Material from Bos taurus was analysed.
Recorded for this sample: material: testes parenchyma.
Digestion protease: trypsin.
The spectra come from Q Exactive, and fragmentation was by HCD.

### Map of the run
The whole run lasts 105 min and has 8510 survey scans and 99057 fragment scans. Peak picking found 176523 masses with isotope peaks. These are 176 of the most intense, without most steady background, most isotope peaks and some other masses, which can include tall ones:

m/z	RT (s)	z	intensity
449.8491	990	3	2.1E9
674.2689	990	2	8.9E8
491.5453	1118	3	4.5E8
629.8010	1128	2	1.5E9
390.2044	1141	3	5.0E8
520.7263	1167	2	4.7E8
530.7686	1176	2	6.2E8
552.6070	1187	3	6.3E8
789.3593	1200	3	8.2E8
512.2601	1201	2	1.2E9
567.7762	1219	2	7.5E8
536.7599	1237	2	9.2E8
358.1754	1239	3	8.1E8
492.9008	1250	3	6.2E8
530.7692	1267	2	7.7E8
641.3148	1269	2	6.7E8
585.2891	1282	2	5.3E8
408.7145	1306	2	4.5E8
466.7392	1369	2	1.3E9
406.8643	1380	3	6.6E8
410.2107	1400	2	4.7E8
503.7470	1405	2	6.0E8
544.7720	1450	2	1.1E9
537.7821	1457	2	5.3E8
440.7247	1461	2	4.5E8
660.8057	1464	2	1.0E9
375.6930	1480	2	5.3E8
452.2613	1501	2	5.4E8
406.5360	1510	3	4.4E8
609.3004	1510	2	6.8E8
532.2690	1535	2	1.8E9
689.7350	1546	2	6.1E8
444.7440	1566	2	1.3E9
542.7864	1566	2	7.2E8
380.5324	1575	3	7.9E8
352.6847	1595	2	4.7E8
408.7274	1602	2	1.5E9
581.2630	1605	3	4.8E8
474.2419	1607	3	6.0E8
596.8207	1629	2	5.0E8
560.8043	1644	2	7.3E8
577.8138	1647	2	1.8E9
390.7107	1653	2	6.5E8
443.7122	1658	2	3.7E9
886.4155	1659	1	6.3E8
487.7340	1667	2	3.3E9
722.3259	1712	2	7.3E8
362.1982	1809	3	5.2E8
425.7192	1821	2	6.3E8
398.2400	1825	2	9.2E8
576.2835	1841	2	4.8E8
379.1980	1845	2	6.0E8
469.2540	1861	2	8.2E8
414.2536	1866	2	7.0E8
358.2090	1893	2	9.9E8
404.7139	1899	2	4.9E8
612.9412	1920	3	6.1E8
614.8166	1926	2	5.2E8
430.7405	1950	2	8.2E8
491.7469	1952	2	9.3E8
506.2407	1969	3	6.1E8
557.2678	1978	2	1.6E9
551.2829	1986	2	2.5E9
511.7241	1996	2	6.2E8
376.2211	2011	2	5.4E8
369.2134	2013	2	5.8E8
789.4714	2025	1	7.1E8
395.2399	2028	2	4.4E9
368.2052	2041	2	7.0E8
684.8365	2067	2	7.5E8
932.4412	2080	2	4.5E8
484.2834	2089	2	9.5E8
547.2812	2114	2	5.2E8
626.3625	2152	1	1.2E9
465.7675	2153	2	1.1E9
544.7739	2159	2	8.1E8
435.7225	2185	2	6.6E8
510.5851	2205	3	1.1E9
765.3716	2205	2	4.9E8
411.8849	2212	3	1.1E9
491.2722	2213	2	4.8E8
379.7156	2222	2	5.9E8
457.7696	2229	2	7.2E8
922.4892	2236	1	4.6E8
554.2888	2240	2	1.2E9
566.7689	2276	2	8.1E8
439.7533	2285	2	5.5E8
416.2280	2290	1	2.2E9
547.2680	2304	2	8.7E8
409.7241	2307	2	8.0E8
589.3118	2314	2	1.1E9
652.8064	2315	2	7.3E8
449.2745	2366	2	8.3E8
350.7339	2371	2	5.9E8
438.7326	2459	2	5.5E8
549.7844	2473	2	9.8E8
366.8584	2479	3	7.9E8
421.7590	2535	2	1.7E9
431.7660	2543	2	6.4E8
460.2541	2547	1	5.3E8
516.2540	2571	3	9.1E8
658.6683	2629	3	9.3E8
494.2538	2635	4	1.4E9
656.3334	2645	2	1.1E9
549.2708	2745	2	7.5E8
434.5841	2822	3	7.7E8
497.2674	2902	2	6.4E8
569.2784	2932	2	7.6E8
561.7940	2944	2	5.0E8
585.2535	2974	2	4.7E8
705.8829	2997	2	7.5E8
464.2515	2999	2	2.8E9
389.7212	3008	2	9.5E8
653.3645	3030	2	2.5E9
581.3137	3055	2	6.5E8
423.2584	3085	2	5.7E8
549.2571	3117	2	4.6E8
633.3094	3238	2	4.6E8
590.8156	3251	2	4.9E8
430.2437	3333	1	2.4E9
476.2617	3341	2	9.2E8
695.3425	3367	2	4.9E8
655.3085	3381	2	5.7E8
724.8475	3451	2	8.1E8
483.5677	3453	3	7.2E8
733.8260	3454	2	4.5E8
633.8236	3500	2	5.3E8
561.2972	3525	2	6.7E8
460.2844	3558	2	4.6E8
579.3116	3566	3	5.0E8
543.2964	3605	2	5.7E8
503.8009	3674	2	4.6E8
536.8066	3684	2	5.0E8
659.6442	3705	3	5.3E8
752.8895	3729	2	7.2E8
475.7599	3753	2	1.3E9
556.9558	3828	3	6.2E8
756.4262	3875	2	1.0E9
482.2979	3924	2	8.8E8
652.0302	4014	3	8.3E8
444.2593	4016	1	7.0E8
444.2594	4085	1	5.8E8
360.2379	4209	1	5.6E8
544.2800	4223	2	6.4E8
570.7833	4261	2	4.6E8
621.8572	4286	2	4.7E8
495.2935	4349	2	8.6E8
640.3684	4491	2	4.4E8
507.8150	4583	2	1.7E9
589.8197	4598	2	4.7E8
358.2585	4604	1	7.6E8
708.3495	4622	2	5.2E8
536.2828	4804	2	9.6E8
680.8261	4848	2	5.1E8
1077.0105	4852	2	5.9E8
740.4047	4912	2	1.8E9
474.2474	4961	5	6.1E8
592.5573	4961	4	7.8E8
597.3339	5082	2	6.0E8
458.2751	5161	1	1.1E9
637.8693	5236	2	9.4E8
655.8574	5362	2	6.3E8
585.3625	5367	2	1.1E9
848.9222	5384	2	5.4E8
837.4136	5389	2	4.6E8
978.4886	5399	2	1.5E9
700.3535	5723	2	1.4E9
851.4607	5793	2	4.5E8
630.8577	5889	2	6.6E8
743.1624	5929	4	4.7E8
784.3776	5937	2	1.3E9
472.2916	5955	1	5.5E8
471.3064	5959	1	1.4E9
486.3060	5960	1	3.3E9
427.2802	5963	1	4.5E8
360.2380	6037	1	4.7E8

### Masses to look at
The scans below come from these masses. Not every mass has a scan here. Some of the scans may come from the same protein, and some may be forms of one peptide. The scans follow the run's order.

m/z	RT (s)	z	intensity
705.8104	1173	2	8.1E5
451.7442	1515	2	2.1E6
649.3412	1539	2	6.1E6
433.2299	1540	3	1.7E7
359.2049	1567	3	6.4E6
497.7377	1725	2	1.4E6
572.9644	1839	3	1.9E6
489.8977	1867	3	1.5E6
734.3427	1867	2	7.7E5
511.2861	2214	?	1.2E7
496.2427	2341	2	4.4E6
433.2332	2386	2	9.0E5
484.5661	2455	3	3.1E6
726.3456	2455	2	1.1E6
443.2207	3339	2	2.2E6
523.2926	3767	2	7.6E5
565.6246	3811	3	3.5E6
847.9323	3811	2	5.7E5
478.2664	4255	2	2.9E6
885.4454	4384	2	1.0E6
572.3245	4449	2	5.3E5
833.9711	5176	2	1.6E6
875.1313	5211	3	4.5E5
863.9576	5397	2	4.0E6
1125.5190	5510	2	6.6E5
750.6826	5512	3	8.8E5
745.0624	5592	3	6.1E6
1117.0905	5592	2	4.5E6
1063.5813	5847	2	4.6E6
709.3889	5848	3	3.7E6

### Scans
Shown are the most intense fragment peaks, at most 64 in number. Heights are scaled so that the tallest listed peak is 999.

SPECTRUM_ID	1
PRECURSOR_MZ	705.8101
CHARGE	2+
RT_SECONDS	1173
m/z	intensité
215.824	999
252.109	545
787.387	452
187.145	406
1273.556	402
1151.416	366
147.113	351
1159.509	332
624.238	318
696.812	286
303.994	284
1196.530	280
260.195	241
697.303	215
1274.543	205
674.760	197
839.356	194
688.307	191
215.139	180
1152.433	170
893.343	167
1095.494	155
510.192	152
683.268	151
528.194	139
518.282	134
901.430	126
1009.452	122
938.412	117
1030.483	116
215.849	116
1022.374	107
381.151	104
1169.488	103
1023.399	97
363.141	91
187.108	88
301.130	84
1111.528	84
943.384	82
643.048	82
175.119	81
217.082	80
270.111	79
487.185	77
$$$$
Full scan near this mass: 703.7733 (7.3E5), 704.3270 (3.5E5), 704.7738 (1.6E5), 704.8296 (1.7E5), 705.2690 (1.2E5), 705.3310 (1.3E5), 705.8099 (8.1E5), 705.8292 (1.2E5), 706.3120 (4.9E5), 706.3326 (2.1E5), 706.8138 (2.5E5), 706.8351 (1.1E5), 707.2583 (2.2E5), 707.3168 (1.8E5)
Ions assigned: [(147.113, "y1 +K"), (260.195, "y2 +I"), (518.282, "y4 +EE"), (787.387, "y7 +PGD"), (901.430, "y8 +N"), (1030.483, "y9 +E"), (1159.509, "y10 +E"), (1273.556, "y11 +N"), (252.109, "b2 +HN"), (381.151, "b3 +E"), (510.192, "b4 +E"), (624.238, "b5 +N"), (893.343, "b8 +PGD"), (1022.374, "b9 +E"), (1151.416, "b10 +E"), (363.141, "b3-H2O"), (696.812, "p-H2O²⁺"), (697.303, "p-NH3²⁺"), (270.111, "internal-PGD"), (528.194, "internal-PGDEE")]
Peptide: HNEENPGDEEIK
ID confidence: 99%
Other contenders: none close
Source protein: Transcriptional regulator ATRX (ATRX, A0AAA9TT27)

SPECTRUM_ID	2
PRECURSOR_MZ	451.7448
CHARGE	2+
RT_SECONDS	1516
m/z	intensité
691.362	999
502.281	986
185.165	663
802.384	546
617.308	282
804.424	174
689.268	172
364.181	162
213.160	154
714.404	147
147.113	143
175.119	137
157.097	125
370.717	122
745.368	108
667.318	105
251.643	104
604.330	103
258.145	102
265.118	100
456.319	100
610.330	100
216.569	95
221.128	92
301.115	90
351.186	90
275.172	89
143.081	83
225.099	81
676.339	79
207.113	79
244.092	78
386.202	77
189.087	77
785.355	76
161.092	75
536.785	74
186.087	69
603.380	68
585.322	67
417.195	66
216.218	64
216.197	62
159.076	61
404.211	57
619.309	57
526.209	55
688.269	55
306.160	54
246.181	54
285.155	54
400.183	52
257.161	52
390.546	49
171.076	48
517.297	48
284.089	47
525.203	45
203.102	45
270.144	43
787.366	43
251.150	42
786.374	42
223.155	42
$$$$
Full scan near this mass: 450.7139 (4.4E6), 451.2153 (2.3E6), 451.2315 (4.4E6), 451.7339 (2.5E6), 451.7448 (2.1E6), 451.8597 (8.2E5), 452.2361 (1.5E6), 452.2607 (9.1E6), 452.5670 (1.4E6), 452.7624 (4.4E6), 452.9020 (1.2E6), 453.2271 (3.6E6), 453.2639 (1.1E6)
Ions assigned: [(147.113, "y1 +K"), (246.181, "y2 +V"), (456.319, "y4 +PI"), (714.404, "y6 +EE"), (189.087, "b2 +ST"), (171.076, "b2-H2O"), (526.209, "b5-H2O"), (161.092, "a2")]
Peptide: STEEPIVK
ID confidence: 60%
Other contenders: none close
Source protein: Cullin-3 (CUL3, A0AAA9T669), if the peptide is right
Probably mixed in: VGQDPVMR, charge 2, m/z 451.23; its peaks: b2 157.097, y1 175.119, b3 285.155, y2 306.160, b4 400.183, y4 502.281, y5 617.308, y6 745.368, y7 802.384

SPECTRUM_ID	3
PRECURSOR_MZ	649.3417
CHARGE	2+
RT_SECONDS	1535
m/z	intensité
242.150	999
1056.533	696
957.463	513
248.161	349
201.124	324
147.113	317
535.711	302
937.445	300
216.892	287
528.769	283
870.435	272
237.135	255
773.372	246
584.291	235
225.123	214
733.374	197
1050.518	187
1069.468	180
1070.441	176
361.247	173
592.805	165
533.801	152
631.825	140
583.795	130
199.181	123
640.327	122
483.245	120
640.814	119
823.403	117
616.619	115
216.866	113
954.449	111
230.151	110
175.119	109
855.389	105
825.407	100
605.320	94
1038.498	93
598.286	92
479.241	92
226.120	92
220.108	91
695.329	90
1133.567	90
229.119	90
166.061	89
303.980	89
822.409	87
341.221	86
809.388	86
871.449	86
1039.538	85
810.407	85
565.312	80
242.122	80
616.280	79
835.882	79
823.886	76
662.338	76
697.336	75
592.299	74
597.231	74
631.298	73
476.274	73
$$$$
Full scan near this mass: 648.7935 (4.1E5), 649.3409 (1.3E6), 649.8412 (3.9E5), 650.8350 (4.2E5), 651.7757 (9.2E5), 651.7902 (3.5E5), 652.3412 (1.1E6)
Ions assigned: [(147.113, "y1 +K"), (248.161, "y2 +T"), (361.247, "y3 +I"), (476.274, "y4 +D"), (605.320, "y5 +E"), (733.374, "y6 +Q"), (870.435, "y7 +H"), (957.463, "y8 +S"), (479.241, "y8²⁺"), (1056.533, "y9 +V"), (528.769, "y9²⁺"), (592.805, "y10²⁺ +Q"), (242.150, "b2 +LQ"), (341.221, "b3 +V"), (565.312, "b5 +SH"), (822.409, "b7 +QE"), (937.445, "b8 +D"), (1050.518, "b9 +I"), (230.151, "y2-H2O"), (583.795, "y10-H2O²⁺"), (584.291, "y10-NH3²⁺"), (225.123, "b2-NH3"), (1133.567, "b10-H2O"), (640.327, "p-H2O²⁺"), (201.124, "internal-DI-CO"), (229.119, "internal-DI")]
Peptide: LQVSHQEDITK
ID confidence: 99%
Other contenders: none close
Source protein: Inositol monophosphatase 1 (IMPA1, P20456)

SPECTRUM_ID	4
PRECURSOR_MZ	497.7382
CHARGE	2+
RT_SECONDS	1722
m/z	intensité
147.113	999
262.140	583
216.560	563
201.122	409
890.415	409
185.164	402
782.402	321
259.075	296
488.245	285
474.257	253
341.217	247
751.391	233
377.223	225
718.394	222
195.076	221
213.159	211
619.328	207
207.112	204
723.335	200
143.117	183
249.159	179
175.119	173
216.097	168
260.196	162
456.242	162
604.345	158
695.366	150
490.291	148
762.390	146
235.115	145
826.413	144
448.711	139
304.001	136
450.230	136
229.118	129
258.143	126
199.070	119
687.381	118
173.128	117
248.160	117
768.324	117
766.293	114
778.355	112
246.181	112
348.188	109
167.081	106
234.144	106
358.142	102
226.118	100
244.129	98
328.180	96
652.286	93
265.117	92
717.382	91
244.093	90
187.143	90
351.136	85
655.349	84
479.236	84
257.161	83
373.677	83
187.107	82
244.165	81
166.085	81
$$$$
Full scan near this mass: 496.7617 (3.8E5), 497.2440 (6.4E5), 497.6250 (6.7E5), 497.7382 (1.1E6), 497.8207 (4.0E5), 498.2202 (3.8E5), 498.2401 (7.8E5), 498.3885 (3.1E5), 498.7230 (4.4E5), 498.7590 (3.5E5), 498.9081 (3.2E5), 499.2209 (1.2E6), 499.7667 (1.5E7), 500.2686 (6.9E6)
Ions assigned: [(147.113, "y1 +K"), (246.181, "y2 +V"), (377.223, "y3 +M"), (604.345, "y5 +NI"), (751.391, "y6 +M[Oxidation]"), (244.093, "b2 +NE"), (216.097, "a2")]
Peptide: NEM[Oxidation]NIMVK
ID confidence: 99%
Other contenders: none close
Source protein: Inositol monophosphatase 1 (IMPA1, P20456)

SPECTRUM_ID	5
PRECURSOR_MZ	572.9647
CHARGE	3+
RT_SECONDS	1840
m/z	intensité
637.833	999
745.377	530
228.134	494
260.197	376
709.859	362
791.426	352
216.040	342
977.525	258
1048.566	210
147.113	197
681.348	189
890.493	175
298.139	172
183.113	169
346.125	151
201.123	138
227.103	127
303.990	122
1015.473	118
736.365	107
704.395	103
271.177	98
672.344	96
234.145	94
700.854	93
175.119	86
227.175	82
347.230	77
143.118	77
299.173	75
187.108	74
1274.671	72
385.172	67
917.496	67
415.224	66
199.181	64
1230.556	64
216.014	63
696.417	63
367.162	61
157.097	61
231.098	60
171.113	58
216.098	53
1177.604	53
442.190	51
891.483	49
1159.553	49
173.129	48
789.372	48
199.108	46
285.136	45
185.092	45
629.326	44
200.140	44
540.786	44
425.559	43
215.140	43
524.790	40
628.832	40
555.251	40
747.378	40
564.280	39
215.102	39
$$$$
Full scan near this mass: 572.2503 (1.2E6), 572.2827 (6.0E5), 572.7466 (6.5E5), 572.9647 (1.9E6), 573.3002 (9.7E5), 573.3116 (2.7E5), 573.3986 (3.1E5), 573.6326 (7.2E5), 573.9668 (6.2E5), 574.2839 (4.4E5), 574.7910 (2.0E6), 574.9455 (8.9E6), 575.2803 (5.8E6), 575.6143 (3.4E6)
Ions assigned: [(147.113, "y1 +K"), (260.197, "y2 +L"), (704.395, "y7"), (791.426, "y8 +S"), (890.493, "y9 +V"), (977.525, "y10 +S"), (1048.566, "y11 +A"), (524.790, "y11²⁺"), (1177.604, "y12 +E"), (1274.671, "y13 +P"), (637.833, "y13²⁺"), (681.348, "y14²⁺ +S"), (709.859, "y15²⁺ +G"), (745.377, "y16²⁺ +A"), (228.134, "b3 +AGV"), (299.173, "b4 +A"), (415.224, "y4-NH3"), (628.832, "y13-H2O²⁺"), (629.326, "y13-NH3²⁺"), (672.344, "y14-H2O²⁺"), (700.854, "y15-H2O²⁺"), (736.365, "y16-H2O²⁺"), (200.140, "a3"), (271.177, "a4"), (143.118, "internal-VA-CO"), (157.097, "internal-GV"), (171.113, "internal-VA"), (185.092, "internal-SP"), (187.108, "internal-SV"), (199.108, "internal-PE-CO"), (216.098, "internal-AGS"), (227.103, "internal-PE"), (298.139, "internal-PEA"), (385.172, "internal-SPEA")]
Peptide: AGVAGSPEASVSGSKGDLK
ID confidence: 99%
Other contenders: none close
Source protein: AHNAK nucleoprotein (AHNAK, A0A3Q1NE82)

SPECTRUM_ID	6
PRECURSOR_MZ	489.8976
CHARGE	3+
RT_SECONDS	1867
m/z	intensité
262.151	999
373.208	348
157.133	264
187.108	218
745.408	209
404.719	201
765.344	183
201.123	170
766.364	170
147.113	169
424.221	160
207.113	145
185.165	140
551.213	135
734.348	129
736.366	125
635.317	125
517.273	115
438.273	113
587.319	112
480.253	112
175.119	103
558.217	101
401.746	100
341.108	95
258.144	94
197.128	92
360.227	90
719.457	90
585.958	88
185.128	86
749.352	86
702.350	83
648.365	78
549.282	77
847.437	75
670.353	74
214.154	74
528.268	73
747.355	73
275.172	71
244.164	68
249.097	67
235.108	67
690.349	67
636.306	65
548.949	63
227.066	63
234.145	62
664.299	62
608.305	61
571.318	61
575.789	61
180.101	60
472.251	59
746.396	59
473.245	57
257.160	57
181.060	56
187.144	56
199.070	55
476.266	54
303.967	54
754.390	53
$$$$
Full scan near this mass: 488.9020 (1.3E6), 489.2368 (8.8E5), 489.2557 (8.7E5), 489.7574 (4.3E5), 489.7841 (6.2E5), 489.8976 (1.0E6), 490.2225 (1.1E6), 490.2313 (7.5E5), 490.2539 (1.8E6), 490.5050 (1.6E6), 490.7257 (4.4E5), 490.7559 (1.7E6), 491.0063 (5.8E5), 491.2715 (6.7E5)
Ions assigned: [(147.113, "y1 +K"), (587.319, "y5"), (847.437, "y7 +IM[Oxidation]"), (424.221, "y7²⁺"), (734.348, "b6"), (670.353, "y6-CH4SO"), (227.066, "b2-H2O"), (341.108, "b3-H2O")]
Peptide: EDNYVIM[Oxidation]TTTHK
ID confidence: 90%
Other contenders: none close
Source protein: Endoplasmic reticulum lectin (ERLEC1, A0AAA9SSZ3)

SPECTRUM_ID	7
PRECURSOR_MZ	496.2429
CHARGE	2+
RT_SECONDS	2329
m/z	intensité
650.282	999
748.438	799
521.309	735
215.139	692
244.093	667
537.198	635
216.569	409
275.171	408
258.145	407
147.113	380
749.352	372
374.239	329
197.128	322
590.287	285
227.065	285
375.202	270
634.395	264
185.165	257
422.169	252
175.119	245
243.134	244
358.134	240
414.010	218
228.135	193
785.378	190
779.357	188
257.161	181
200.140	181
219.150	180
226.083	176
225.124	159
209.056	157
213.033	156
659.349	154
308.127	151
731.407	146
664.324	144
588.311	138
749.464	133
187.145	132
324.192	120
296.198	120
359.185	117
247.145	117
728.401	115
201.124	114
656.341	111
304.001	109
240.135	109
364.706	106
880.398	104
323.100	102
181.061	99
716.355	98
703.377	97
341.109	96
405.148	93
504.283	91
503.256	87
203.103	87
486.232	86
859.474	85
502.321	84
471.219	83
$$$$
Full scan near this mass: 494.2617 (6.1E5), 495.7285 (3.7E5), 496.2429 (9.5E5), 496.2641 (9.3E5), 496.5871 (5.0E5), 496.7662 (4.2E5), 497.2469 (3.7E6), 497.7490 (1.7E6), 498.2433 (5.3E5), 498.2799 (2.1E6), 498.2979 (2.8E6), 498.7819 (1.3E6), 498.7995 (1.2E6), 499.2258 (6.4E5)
Ions assigned: none
Peptide: not identified
A peptide near this m/z would explain some peaks: DQNIFVQK, charge 2, m/z 496.26; its peaks: y1 147.113, b2 244.093, y2 275.171, b3 358.134, y3 374.239, b4 471.219, y4 521.309, y5 634.395, y6 748.438

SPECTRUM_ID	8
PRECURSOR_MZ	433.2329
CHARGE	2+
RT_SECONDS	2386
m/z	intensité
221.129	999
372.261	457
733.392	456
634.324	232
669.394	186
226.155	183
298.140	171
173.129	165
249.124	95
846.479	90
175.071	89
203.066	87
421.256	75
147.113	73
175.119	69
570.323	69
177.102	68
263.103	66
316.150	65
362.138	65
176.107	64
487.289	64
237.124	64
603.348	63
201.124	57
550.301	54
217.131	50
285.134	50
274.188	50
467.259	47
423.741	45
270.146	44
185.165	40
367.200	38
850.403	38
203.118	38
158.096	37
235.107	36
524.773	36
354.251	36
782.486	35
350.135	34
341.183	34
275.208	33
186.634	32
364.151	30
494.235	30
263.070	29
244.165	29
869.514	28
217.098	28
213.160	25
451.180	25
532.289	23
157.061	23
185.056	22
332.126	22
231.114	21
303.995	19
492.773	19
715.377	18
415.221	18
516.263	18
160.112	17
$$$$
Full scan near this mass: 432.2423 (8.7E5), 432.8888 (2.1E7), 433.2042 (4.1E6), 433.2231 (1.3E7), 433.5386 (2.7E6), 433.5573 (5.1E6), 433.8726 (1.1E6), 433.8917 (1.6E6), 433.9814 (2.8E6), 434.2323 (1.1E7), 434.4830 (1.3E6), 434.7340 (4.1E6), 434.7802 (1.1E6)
Ions assigned: none
Peptide: unidentified
A peptide near this m/z would explain some peaks: TFDSIVM[Oxidation]DPKK, charge 3, m/z 432.89; its peaks: y1 147.113, b2 249.124, y2 275.208, b3 364.151, y3 372.261, b4 451.180, y4 487.289, y5 634.324, y6 733.392, y7 846.479

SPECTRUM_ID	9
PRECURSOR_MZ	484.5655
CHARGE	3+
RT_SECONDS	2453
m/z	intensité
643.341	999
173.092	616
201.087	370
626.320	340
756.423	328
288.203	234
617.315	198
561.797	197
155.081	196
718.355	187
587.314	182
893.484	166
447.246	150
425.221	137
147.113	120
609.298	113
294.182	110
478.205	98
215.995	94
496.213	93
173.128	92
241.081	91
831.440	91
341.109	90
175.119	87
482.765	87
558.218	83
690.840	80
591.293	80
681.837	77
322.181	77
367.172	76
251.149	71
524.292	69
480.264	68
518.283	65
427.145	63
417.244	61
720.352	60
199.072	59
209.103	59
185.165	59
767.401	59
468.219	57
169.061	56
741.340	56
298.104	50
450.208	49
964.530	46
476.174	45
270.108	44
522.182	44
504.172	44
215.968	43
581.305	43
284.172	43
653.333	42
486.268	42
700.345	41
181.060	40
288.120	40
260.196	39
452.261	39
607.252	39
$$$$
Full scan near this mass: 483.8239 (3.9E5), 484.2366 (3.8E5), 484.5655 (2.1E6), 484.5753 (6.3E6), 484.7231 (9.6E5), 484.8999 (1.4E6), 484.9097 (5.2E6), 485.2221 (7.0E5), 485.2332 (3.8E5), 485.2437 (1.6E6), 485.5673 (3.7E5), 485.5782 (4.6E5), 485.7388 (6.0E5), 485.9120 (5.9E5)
Compared with scan 6, the neutral mass is about 16.00 Da lighter. The peaks in common include that scan's y1 and y5. Moved by the same mass: that scan's y7 to 831.440.
Ions assigned: [(147.113, "y1 +K"), (284.172, "y2 +H"), (486.268, "y4 +TT"), (587.314, "y5 +T"), (718.355, "y6 +M"), (831.440, "y7 +I"), (522.182, "b4"), (700.345, "y6-H2O"), (341.109, "b3-H2O"), (504.172, "b4-H2O")]
Peptide: EDNYVIMTTTHK
ID confidence: 90%
Other contenders: none close
Source protein: Endoplasmic reticulum lectin (ERLEC1, A0AAA9SSZ3)
Probably mixed in: AEESAAHLPEEIR, charge 3, m/z 484.58; its peaks: y1 175.119, b2 201.087, y2 288.203, y3 417.244, y5 643.341, y6 756.423, y7 893.484

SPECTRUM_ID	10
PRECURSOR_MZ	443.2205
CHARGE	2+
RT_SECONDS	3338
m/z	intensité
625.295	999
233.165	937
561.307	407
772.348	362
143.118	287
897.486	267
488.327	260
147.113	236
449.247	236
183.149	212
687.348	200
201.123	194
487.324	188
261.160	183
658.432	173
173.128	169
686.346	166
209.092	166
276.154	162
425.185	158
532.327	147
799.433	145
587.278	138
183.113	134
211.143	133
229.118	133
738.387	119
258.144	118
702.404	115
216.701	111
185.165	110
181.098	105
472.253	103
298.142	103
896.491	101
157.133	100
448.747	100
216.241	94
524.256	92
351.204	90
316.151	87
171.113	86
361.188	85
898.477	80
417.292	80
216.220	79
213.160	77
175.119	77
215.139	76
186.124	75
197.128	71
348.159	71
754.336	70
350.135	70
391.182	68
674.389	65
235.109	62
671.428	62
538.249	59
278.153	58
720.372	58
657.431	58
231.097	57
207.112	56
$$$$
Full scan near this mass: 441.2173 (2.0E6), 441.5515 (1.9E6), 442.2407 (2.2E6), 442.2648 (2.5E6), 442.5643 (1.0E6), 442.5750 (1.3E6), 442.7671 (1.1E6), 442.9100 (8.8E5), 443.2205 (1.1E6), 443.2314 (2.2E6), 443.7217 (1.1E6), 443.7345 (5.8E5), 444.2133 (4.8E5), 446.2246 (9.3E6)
Ions assigned: [(147.113, "y1 +K"), (276.154, "y2 +E"), (391.182, "y3 +D"), (538.249, "y4 +F"), (625.295, "y5 +S"), (772.348, "y6 +F"), (261.160, "b2 +IF"), (258.144, "y2-H2O"), (754.336, "y6-H2O"), (233.165, "a2"), (350.135, "internal-SFD")]
Peptide: IFSFDEK
ID confidence: 99%
Other contenders: none close
Source protein: Activating transcription factor 7 interacting protein (ATF7IP, A0A3Q1M7L9)

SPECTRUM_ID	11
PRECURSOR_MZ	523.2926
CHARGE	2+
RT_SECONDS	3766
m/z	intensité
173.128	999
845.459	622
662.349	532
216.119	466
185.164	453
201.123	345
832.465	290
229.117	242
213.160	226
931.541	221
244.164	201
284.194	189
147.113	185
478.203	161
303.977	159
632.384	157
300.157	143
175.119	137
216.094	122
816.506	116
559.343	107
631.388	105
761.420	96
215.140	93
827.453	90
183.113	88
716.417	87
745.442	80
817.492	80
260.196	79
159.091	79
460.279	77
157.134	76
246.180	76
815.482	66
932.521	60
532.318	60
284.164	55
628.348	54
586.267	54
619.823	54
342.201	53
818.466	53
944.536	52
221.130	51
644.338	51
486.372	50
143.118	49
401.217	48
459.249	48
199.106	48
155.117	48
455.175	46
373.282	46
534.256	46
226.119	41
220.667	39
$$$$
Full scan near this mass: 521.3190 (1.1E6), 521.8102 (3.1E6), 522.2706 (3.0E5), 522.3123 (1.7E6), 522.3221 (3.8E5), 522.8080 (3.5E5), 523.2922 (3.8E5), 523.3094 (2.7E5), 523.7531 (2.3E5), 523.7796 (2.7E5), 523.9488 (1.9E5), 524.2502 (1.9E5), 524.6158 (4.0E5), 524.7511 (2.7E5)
Ions assigned: [(147.113, "y1 +K"), (260.196, "y2 +L"), (373.282, "y3 +L"), (716.417, "y6 +DDL"), (845.459, "y7 +E"), (944.536, "y8 +V"), (201.123, "b2 +TV"), (827.453, "y7-H2O"), (183.113, "b2-H2O"), (173.128, "a2"), (342.201, "internal-DLL")]
Peptide: TVEDDLLLK
ID confidence: 99%
Other contenders: none close
Source protein: FRA10A associated CGG repeat 1 (FRA10AC1, A0A3Q1N0H8)

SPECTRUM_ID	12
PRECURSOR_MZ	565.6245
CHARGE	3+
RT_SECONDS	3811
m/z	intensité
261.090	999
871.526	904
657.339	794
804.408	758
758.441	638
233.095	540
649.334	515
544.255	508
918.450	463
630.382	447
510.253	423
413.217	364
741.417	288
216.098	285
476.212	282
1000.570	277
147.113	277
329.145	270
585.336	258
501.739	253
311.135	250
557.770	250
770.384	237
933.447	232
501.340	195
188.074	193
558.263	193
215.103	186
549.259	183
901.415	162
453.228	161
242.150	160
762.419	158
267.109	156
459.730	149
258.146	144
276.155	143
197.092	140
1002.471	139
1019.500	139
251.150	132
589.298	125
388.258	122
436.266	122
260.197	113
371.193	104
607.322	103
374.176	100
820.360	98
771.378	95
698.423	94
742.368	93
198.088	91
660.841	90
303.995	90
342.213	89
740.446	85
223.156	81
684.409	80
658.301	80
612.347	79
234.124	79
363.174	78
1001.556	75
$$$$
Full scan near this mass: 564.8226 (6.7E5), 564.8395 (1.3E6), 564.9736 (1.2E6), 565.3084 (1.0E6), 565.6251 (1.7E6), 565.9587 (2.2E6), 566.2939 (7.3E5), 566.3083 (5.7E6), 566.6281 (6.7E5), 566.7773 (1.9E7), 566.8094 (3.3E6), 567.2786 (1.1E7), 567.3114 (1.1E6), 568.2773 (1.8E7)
Ions assigned: [(147.113, "y1 +K"), (649.334, "y6"), (762.419, "y7 +L"), (607.322, "b5"), (770.384, "b6 +Y"), (933.447, "b7 +Y"), (585.336, "y6-CH4SO"), (698.423, "y7-CH4SO")]
Peptide: INIHEYYLGNM[Oxidation]LAK
ID confidence: 90%
Other contenders: none close
Source protein: Endoplasmic reticulum lectin (ERLEC1, A0AAA9SSZ3)
Probably mixed in: MELQEIQLK, charge 2, m/z 566.31; its peaks: y2 260.197, b2 261.090, b3 374.176, y3 388.258, y4 501.340, y5 630.382, y6 758.441, y7 871.526, y8 1000.570

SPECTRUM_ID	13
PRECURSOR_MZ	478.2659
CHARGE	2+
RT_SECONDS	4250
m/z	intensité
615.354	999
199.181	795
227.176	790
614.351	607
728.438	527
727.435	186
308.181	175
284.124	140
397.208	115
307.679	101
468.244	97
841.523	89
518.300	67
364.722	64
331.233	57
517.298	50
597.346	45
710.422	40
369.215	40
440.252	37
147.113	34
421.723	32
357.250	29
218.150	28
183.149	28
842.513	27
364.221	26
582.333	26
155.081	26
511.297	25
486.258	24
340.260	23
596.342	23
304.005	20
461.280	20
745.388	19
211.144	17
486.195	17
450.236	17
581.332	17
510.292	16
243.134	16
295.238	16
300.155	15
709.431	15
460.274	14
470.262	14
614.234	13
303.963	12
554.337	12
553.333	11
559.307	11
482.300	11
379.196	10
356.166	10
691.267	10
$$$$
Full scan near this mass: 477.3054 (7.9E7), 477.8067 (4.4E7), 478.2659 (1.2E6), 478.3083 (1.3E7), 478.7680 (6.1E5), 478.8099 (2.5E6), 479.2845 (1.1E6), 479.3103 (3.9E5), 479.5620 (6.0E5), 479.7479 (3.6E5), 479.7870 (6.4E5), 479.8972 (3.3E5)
Ions assigned: [(147.113, "y1 +K"), (357.250, "y3 +PL"), (559.307, "y5 +SD"), (745.388, "y6 +W"), (421.723, "y7²⁺ +P"), (211.144, "b2 +LP"), (183.149, "a2")]
Peptide: LPWSDPLK
ID confidence: 90%
Other contenders: none close
Source protein: tRNA (guanine(6)-N(2))-methyltransferase THUMP3 (THUMPD3, Q2T9W2)

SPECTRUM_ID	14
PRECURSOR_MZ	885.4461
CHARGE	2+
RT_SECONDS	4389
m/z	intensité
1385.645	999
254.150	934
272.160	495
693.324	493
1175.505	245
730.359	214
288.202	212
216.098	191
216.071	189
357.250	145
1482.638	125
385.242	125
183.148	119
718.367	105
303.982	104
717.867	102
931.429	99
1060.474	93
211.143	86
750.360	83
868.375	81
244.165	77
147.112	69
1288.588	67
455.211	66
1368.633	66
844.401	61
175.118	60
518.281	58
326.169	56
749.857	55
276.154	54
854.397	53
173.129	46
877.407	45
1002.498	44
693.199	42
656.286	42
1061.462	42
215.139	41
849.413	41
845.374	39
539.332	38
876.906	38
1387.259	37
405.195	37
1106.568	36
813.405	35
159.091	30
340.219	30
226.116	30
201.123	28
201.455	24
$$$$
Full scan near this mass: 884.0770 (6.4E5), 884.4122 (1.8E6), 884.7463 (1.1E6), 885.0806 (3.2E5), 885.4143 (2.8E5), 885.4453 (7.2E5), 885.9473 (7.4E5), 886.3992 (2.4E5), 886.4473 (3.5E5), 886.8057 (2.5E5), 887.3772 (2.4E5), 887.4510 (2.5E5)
Ions assigned: [(147.112, "y1 +K"), (276.154, "y2 +E"), (405.195, "y3 +E"), (518.281, "y4 +L"), (730.359, "y6 +PD"), (844.401, "y7 +N"), (931.429, "y8 +S"), (1060.474, "y9 +E"), (1175.505, "y10 +D"), (1288.588, "y11 +I"), (1385.645, "y12 +P"), (693.324, "y12²⁺"), (749.857, "y13²⁺ +L"), (272.160, "b3 +ASL"), (385.242, "b4 +L"), (1368.633, "y12-NH3"), (254.150, "b3-H2O"), (244.165, "a3"), (357.250, "a4"), (173.129, "internal-SL-CO"), (183.148, "internal-LP-CO"), (201.123, "internal-SL"), (211.143, "internal-LP"), (326.169, "internal-PID"), (455.211, "internal-PIDE"), (656.286, "internal-PIDESN"), (750.360, "y13²⁺ iso1")]
Peptide: ASLLPIDESNPDLEEK
ID confidence: 99%
Other contenders: none close
Source protein: Activating transcription factor 7 interacting protein (ATF7IP, A0A3Q1M7L9)

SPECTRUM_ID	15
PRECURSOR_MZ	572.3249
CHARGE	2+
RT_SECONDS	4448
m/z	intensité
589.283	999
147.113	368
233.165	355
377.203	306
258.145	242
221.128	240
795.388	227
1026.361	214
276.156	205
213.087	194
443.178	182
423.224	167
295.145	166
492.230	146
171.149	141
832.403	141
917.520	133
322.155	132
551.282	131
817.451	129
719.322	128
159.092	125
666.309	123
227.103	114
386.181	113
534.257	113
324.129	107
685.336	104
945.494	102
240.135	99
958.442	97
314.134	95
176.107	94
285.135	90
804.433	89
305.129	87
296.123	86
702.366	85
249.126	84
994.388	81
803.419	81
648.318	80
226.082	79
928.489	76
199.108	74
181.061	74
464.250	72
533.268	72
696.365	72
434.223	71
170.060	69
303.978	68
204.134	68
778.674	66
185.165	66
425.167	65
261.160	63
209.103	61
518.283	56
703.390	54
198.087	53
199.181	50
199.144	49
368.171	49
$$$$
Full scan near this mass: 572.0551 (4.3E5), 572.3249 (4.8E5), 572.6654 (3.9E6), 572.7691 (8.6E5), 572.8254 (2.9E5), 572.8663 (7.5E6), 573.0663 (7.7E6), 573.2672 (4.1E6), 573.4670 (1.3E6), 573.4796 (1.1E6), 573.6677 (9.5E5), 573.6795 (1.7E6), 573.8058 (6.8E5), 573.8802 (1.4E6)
Ions assigned: [(147.113, "y1 +K"), (276.156, "y2 +E"), (518.283, "y4 +LE"), (817.451, "y6 +WL"), (199.144, "b2 +VV"), (258.145, "y2-H2O"), (464.250, "y7-H2O²⁺"), (171.149, "a2"), (159.092, "immonium W")]
Peptide: VVQWLLEEK
ID confidence: 99%
Other contenders: none close
Source protein: Activating transcription factor 7 interacting protein (ATF7IP, A0A3Q1M7L9)

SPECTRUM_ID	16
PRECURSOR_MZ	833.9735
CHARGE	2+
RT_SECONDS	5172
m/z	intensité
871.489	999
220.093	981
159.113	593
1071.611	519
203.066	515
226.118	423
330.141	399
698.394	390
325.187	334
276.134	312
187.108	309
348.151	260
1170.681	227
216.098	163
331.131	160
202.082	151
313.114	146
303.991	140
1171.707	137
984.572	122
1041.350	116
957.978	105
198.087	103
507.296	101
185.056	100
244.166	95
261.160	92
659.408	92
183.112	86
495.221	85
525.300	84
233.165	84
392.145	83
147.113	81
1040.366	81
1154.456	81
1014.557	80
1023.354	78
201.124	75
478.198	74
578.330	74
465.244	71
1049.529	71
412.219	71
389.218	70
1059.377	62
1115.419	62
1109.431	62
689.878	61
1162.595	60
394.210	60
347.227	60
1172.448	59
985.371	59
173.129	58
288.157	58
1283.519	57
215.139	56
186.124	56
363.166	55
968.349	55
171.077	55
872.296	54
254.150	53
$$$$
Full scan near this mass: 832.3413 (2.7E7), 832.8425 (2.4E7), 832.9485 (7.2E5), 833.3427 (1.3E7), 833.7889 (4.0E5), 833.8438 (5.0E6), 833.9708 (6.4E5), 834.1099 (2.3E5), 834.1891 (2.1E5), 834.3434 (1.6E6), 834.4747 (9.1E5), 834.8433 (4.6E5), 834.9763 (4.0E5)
Ions assigned: [(147.113, "y1 +K"), (347.227, "y3 +SL"), (659.408, "y6 +VNV"), (871.489, "y8 +PD"), (984.572, "y9 +I"), (1071.611, "y10 +S"), (1170.681, "y11 +V"), (698.394, "y13²⁺ +PQ"), (201.124, "b2 +IS"), (689.878, "y13-NH3²⁺"), (183.112, "b2-H2O"), (254.150, "b3-H2O"), (578.330, "b6-H2O"), (173.129, "a2"), (244.166, "a3"), (325.187, "internal-PQV"), (412.219, "internal-PQVS"), (525.300, "internal-PQVSI")]
Peptide: ISAPQVSIPDVNVSLK
ID confidence: 99%
Other contenders: none close
Source protein: AHNAK nucleoprotein (AHNAK, A0A3Q1NE82)

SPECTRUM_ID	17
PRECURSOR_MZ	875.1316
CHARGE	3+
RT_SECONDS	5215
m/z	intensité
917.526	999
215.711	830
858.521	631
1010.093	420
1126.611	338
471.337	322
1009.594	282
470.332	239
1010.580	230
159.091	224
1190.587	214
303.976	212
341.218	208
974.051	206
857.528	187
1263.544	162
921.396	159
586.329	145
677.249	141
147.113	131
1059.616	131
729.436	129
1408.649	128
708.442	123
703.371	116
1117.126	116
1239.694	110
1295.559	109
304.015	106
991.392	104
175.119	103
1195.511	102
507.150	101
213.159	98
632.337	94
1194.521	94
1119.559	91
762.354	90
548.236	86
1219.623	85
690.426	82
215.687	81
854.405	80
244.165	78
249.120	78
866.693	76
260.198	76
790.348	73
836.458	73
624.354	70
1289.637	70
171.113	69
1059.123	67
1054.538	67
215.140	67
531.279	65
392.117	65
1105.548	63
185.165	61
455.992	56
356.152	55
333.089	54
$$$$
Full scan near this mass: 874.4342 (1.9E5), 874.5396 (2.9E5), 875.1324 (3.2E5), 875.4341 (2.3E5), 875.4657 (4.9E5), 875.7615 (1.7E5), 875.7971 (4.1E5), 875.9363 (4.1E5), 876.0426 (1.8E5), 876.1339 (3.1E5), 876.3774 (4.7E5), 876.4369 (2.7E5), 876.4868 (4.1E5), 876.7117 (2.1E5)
Ions assigned: [(147.113, "y1 +K"), (260.198, "y2 +I"), (1126.611, "y11"), (1239.694, "y12 +L"), (917.526, "y18²⁺"), (1009.594, "y20²⁺ +AL"), (1059.123, "y21²⁺ +V"), (392.117, "b4"), (507.150, "b5 +D"), (677.249, "b7 +VA"), (790.348, "b8 +L"), (333.089, "internal-GC[Carbamidomethyl]D"), (1010.093, "y20²⁺ iso1"), (1059.616, "y21²⁺ iso1")]
Peptide: SSGC[Carbamidomethyl]DVALPGVNVKLPTGQISGPEIK
ID confidence: 90%
Other contenders: none close
Source protein: AHNAK nucleoprotein (AHNAK, A0A3Q1NE82)

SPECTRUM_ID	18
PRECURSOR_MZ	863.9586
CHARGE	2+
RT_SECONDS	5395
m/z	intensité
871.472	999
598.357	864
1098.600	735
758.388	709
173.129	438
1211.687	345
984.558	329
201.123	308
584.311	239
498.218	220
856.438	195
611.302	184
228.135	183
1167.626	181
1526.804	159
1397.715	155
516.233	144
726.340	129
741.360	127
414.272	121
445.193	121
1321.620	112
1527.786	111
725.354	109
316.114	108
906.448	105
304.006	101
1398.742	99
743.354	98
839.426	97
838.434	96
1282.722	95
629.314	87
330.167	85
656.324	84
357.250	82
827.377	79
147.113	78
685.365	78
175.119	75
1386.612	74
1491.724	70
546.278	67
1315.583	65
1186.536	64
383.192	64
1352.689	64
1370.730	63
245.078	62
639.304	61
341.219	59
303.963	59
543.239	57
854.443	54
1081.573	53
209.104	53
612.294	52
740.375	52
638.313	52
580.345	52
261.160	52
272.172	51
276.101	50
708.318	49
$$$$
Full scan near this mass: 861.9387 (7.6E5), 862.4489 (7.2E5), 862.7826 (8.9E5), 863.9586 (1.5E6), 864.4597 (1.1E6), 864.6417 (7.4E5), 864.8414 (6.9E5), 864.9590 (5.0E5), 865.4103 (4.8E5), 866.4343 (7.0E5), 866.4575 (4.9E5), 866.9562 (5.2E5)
Ions assigned: [(147.113, "y1 +K"), (357.250, "y3 +PI"), (414.272, "y4 +G"), (598.357, "y6 +PS"), (758.388, "y7 +C[Carbamidomethyl]"), (871.472, "y8 +L"), (984.558, "y9 +I"), (1098.600, "y10 +N"), (1211.687, "y11 +L"), (1282.722, "y12 +A"), (201.123, "b2 +TV"), (330.167, "b3 +E"), (445.193, "b4 +D"), (516.233, "b5 +A"), (629.314, "b6 +L"), (743.354, "b7 +N"), (856.438, "b8 +I"), (580.345, "y6-H2O"), (740.375, "y7-H2O"), (741.360, "y7-NH3"), (854.443, "y8-NH3"), (1081.573, "y10-NH3"), (498.218, "b5-H2O"), (611.302, "b6-H2O"), (725.354, "b7-H2O"), (838.434, "b8-H2O"), (173.129, "a2"), (228.135, "internal-LN"), (245.078, "internal-ED"), (316.114, "internal-EDA"), (341.219, "internal-LNI")]
Peptide: TVEDALNILC[Carbamidomethyl]PSGPIK
ID confidence: 99%
Other contenders: none close
Source protein: Beta-galactosidase (GLB1, Q58D55)

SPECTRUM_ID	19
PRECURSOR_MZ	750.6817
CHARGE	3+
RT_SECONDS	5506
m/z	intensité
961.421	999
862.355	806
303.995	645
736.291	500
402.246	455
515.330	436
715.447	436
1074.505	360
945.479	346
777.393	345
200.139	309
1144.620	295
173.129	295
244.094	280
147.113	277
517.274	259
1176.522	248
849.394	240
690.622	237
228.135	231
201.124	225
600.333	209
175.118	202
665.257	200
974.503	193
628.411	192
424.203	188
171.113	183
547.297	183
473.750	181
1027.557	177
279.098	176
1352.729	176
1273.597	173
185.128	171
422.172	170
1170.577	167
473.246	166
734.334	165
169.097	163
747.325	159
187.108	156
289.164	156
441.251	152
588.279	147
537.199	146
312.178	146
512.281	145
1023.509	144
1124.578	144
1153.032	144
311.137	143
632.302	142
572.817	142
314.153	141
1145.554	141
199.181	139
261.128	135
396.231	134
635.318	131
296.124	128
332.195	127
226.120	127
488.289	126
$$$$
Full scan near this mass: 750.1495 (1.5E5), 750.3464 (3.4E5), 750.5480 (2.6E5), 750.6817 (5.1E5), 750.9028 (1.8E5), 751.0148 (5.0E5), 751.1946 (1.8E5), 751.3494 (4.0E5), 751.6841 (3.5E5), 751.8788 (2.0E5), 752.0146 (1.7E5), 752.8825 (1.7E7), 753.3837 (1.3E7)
Ions assigned: [(147.113, "y1 +K"), (332.195, "y3 +NA"), (517.274, "y5 +AN"), (632.302, "y6 +D"), (747.325, "y7 +D"), (862.355, "y8 +D"), (961.421, "y9 +V"), (1074.505, "y10 +I"), (1145.554, "y11 +A"), (1273.597, "y12 +Q"), (422.172, "b3 +[Gln->pyro-Glu]-QFY"), (537.199, "b4 +D"), (665.257, "b5 +Q"), (736.291, "b6 +A"), (849.394, "b7 +L"), (1176.522, "b10 +QQA"), (200.139, "y2-H2O"), (201.124, "y2-NH3")]
Peptide: [Gln->pyro-Glu]-QFYDQALQQAIVDDDANNAK
ID confidence: 99%
Other contenders: none close
Source protein: CD81 antigen (CD81, Q3ZCD0)

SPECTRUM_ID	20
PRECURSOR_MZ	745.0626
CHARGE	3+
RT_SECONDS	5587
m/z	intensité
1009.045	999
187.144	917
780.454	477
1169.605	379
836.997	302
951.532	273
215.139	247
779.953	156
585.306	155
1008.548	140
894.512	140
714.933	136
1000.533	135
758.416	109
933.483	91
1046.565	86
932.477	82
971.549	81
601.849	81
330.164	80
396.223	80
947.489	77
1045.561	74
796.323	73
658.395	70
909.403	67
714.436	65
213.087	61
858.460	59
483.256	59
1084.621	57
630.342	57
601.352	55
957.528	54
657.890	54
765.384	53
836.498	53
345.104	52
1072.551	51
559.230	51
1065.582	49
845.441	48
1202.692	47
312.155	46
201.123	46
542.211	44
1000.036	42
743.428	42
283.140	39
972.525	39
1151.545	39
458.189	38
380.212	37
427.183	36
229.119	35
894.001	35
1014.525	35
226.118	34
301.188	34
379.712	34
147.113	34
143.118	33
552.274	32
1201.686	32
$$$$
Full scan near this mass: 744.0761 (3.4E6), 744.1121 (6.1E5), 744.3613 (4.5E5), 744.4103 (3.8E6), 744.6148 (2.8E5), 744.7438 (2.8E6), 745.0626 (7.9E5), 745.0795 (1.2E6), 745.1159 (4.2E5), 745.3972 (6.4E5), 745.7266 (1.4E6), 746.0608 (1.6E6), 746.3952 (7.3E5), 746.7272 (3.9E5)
Ions assigned: [(147.113, "y1 +K"), (301.188, "y3 +GP"), (630.342, "y6 +SLE"), (743.428, "y7 +L"), (858.460, "y8 +D"), (957.528, "y9 +V"), (1072.551, "y10 +D"), (1169.605, "y11 +P"), (585.306, "y11²⁺"), (283.140, "b3 +GPQ"), (396.223, "b4 +I"), (483.256, "b5 +S"), (765.384, "b8 +GPQ"), (947.489, "b10-H2O"), (1046.565, "b11-H2O")]
Peptide: GPQISGPQISVPDVDLSLEGPK
ID confidence: 99%
Other contenders: none close
Source protein: AHNAK nucleoprotein (AHNAK, A0A3Q1NE82)

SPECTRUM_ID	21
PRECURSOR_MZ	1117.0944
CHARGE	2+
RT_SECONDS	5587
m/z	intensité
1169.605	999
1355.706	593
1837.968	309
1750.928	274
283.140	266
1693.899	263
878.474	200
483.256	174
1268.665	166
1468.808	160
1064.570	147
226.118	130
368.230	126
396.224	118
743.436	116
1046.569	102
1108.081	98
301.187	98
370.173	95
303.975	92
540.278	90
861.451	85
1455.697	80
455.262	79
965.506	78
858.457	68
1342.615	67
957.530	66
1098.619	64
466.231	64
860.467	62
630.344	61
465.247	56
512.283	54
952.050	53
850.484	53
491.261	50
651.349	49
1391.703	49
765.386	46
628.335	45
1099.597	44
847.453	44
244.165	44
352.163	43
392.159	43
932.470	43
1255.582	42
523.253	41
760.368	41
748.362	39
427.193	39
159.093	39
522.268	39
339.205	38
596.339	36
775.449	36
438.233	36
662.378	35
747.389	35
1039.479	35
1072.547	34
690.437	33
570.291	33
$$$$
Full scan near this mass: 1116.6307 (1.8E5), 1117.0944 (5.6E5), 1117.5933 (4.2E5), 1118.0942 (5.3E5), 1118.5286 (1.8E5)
Same neutral mass as scan 20, at another charge and at about the same time. Recurring here: that scan's b8, y3, y6, y7, y8, y9, y10 and y11.
Ions assigned: [(244.165, "y2 +PK"), (301.187, "y3 +G"), (630.344, "y6 +SLE"), (743.436, "y7 +L"), (858.457, "y8 +D"), (957.530, "y9 +V"), (1072.547, "y10 +D"), (1169.605, "y11 +P"), (1268.665, "y12 +V"), (1355.706, "y13 +S"), (1693.899, "y16 +PQI"), (847.453, "y16²⁺"), (1750.928, "y17 +G"), (1837.968, "y18 +S"), (283.140, "b3 +GPQ"), (396.224, "b4 +I"), (483.256, "b5 +S"), (540.278, "b6 +G"), (765.386, "b8 +PQ"), (878.474, "b9 +I"), (965.506, "b10 +S"), (1064.570, "b11 +V"), (465.247, "b5-H2O"), (466.231, "b5-NH3"), (522.268, "b6-H2O"), (523.253, "b6-NH3"), (748.362, "b8-NH3"), (860.467, "b9-H2O"), (861.451, "b9-NH3"), (1046.569, "b11-H2O"), (368.230, "a4"), (455.262, "a5"), (512.283, "a6"), (850.484, "a9"), (1108.081, "p-H2O²⁺"), (226.118, "internal-PQ"), (339.205, "internal-PQI"), (370.173, "internal-SGPQ")]
Peptide: GPQISGPQISVPDVDLSLEGPK
ID confidence: 99%
Other contenders: none close
Source protein: AHNAK nucleoprotein (AHNAK, A0A3Q1NE82)

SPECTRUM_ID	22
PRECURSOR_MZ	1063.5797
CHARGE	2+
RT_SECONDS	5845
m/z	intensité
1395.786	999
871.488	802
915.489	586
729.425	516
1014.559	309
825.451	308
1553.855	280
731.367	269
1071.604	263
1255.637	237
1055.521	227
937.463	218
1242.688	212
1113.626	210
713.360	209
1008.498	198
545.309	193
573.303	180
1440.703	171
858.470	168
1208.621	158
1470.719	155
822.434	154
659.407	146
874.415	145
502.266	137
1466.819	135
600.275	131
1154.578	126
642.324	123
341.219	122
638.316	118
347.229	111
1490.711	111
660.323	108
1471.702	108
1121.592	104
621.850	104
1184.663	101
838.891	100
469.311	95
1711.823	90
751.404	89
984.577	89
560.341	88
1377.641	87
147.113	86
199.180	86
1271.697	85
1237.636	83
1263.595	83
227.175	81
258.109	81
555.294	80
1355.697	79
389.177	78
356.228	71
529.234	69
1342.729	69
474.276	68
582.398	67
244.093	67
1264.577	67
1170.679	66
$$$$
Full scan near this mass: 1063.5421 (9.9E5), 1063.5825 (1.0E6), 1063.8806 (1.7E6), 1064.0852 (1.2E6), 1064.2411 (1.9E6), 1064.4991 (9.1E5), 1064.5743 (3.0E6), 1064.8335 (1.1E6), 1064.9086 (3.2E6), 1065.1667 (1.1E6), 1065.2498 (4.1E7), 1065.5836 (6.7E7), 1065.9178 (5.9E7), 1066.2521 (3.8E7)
Against scan 16, this peptide measures about 459.21 Da heavier. Recurring here: scan 16's y1, y3, y6, y8, y9, y10 and y11.
Ions assigned: [(147.113, "y1 +K"), (347.229, "y3 +SL"), (560.341, "y5 +NV"), (659.407, "y6 +V"), (871.488, "y8 +PD"), (984.577, "y9 +I"), (1071.604, "y10 +S"), (1170.679, "y11 +V"), (1395.786, "y13 +PQ"), (1466.819, "y14 +A"), (1553.855, "y15 +S"), (573.303, "b6"), (731.367, "b8 +SA"), (825.451, "y16-NH3²⁺"), (555.294, "b6-H2O"), (642.324, "b7-H2O"), (713.360, "b8-H2O"), (545.309, "a6"), (502.266, "internal-PSFGI")]
Peptide: APSFGISAPQVSIPDVNVSLK
ID confidence: 99%
Other contenders: none close
Source protein: AHNAK nucleoprotein (AHNAK, A0A3Q1NE82)

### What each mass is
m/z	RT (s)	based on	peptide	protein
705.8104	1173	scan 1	HNEENPGDEEIK	ATRX
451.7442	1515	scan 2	STEEPIVK (uncertain)	CUL3, if the peptide is right
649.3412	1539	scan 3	LQVSHQEDITK	IMPA1
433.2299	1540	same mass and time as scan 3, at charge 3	LQVSHQEDITK	IMPA1
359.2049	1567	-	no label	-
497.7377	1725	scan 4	NEM[Oxidation]NIMVK	IMPA1
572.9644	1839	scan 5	AGVAGSPEASVSGSKGDLK	AHNAK
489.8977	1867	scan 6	EDNYVIM[Oxidation]TTTHK	ERLEC1
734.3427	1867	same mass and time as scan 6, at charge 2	EDNYVIM[Oxidation]TTTHK	ERLEC1
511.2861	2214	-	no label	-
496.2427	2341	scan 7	no label	-
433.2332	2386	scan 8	no label	-
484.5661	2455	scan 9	EDNYVIMTTTHK	ERLEC1
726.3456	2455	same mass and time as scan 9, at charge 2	EDNYVIMTTTHK	ERLEC1
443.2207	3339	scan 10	IFSFDEK	ATF7IP
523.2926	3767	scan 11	TVEDDLLLK	FRA10AC1
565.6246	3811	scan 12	INIHEYYLGNM[Oxidation]LAK	ERLEC1
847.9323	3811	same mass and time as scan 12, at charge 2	INIHEYYLGNM[Oxidation]LAK	ERLEC1
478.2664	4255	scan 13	LPWSDPLK	THUMPD3
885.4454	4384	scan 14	ASLLPIDESNPDLEEK	ATF7IP
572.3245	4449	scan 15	VVQWLLEEK	ATF7IP
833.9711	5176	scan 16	ISAPQVSIPDVNVSLK	AHNAK
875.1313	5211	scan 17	SSGC[Carbamidomethyl]DVALPGVNVKLPTGQISGPEIK	AHNAK
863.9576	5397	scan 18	TVEDALNILC[Carbamidomethyl]PSGPIK	GLB1
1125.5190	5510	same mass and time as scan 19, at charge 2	[Gln->pyro-Glu]-QFYDQALQQAIVDDDANNAK	CD81
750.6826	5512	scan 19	[Gln->pyro-Glu]-QFYDQALQQAIVDDDANNAK	CD81
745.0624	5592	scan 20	GPQISGPQISVPDVDLSLEGPK	AHNAK
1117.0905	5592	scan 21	GPQISGPQISVPDVDLSLEGPK	AHNAK
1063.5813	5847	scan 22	APSFGISAPQVSIPDVNVSLK	AHNAK
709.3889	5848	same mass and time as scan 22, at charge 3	APSFGISAPQVSIPDVNVSLK	AHNAK

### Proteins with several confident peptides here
- Scans 3 and 4: 2 peptides of Inositol monophosphatase 1 (IMPA1, P20456). These scans cover residues 29-36 and 146-156 of its 277 residues.
- Scans 5, 16, 17, 20, 21 and 22: 5 peptides of AHNAK nucleoprotein (AHNAK, A0A3Q1NE82). These scans cover residues 4928-4948, 5191-5212, 5249-5274 and 5476-5494 of its 5640 residues.
- Scans 6, 9 and 12: 2 peptides of Endoplasmic reticulum lectin (ERLEC1, A0AAA9SSZ3). These scans cover residues 63-74 and 144-157 of its 483 residues.
- Scans 10, 14 and 15: 3 peptides of Activating transcription factor 7 interacting protein (ATF7IP, A0A3Q1M7L9). These scans cover residues 308-314, 429-444 and 571-579 of its 1252 residues.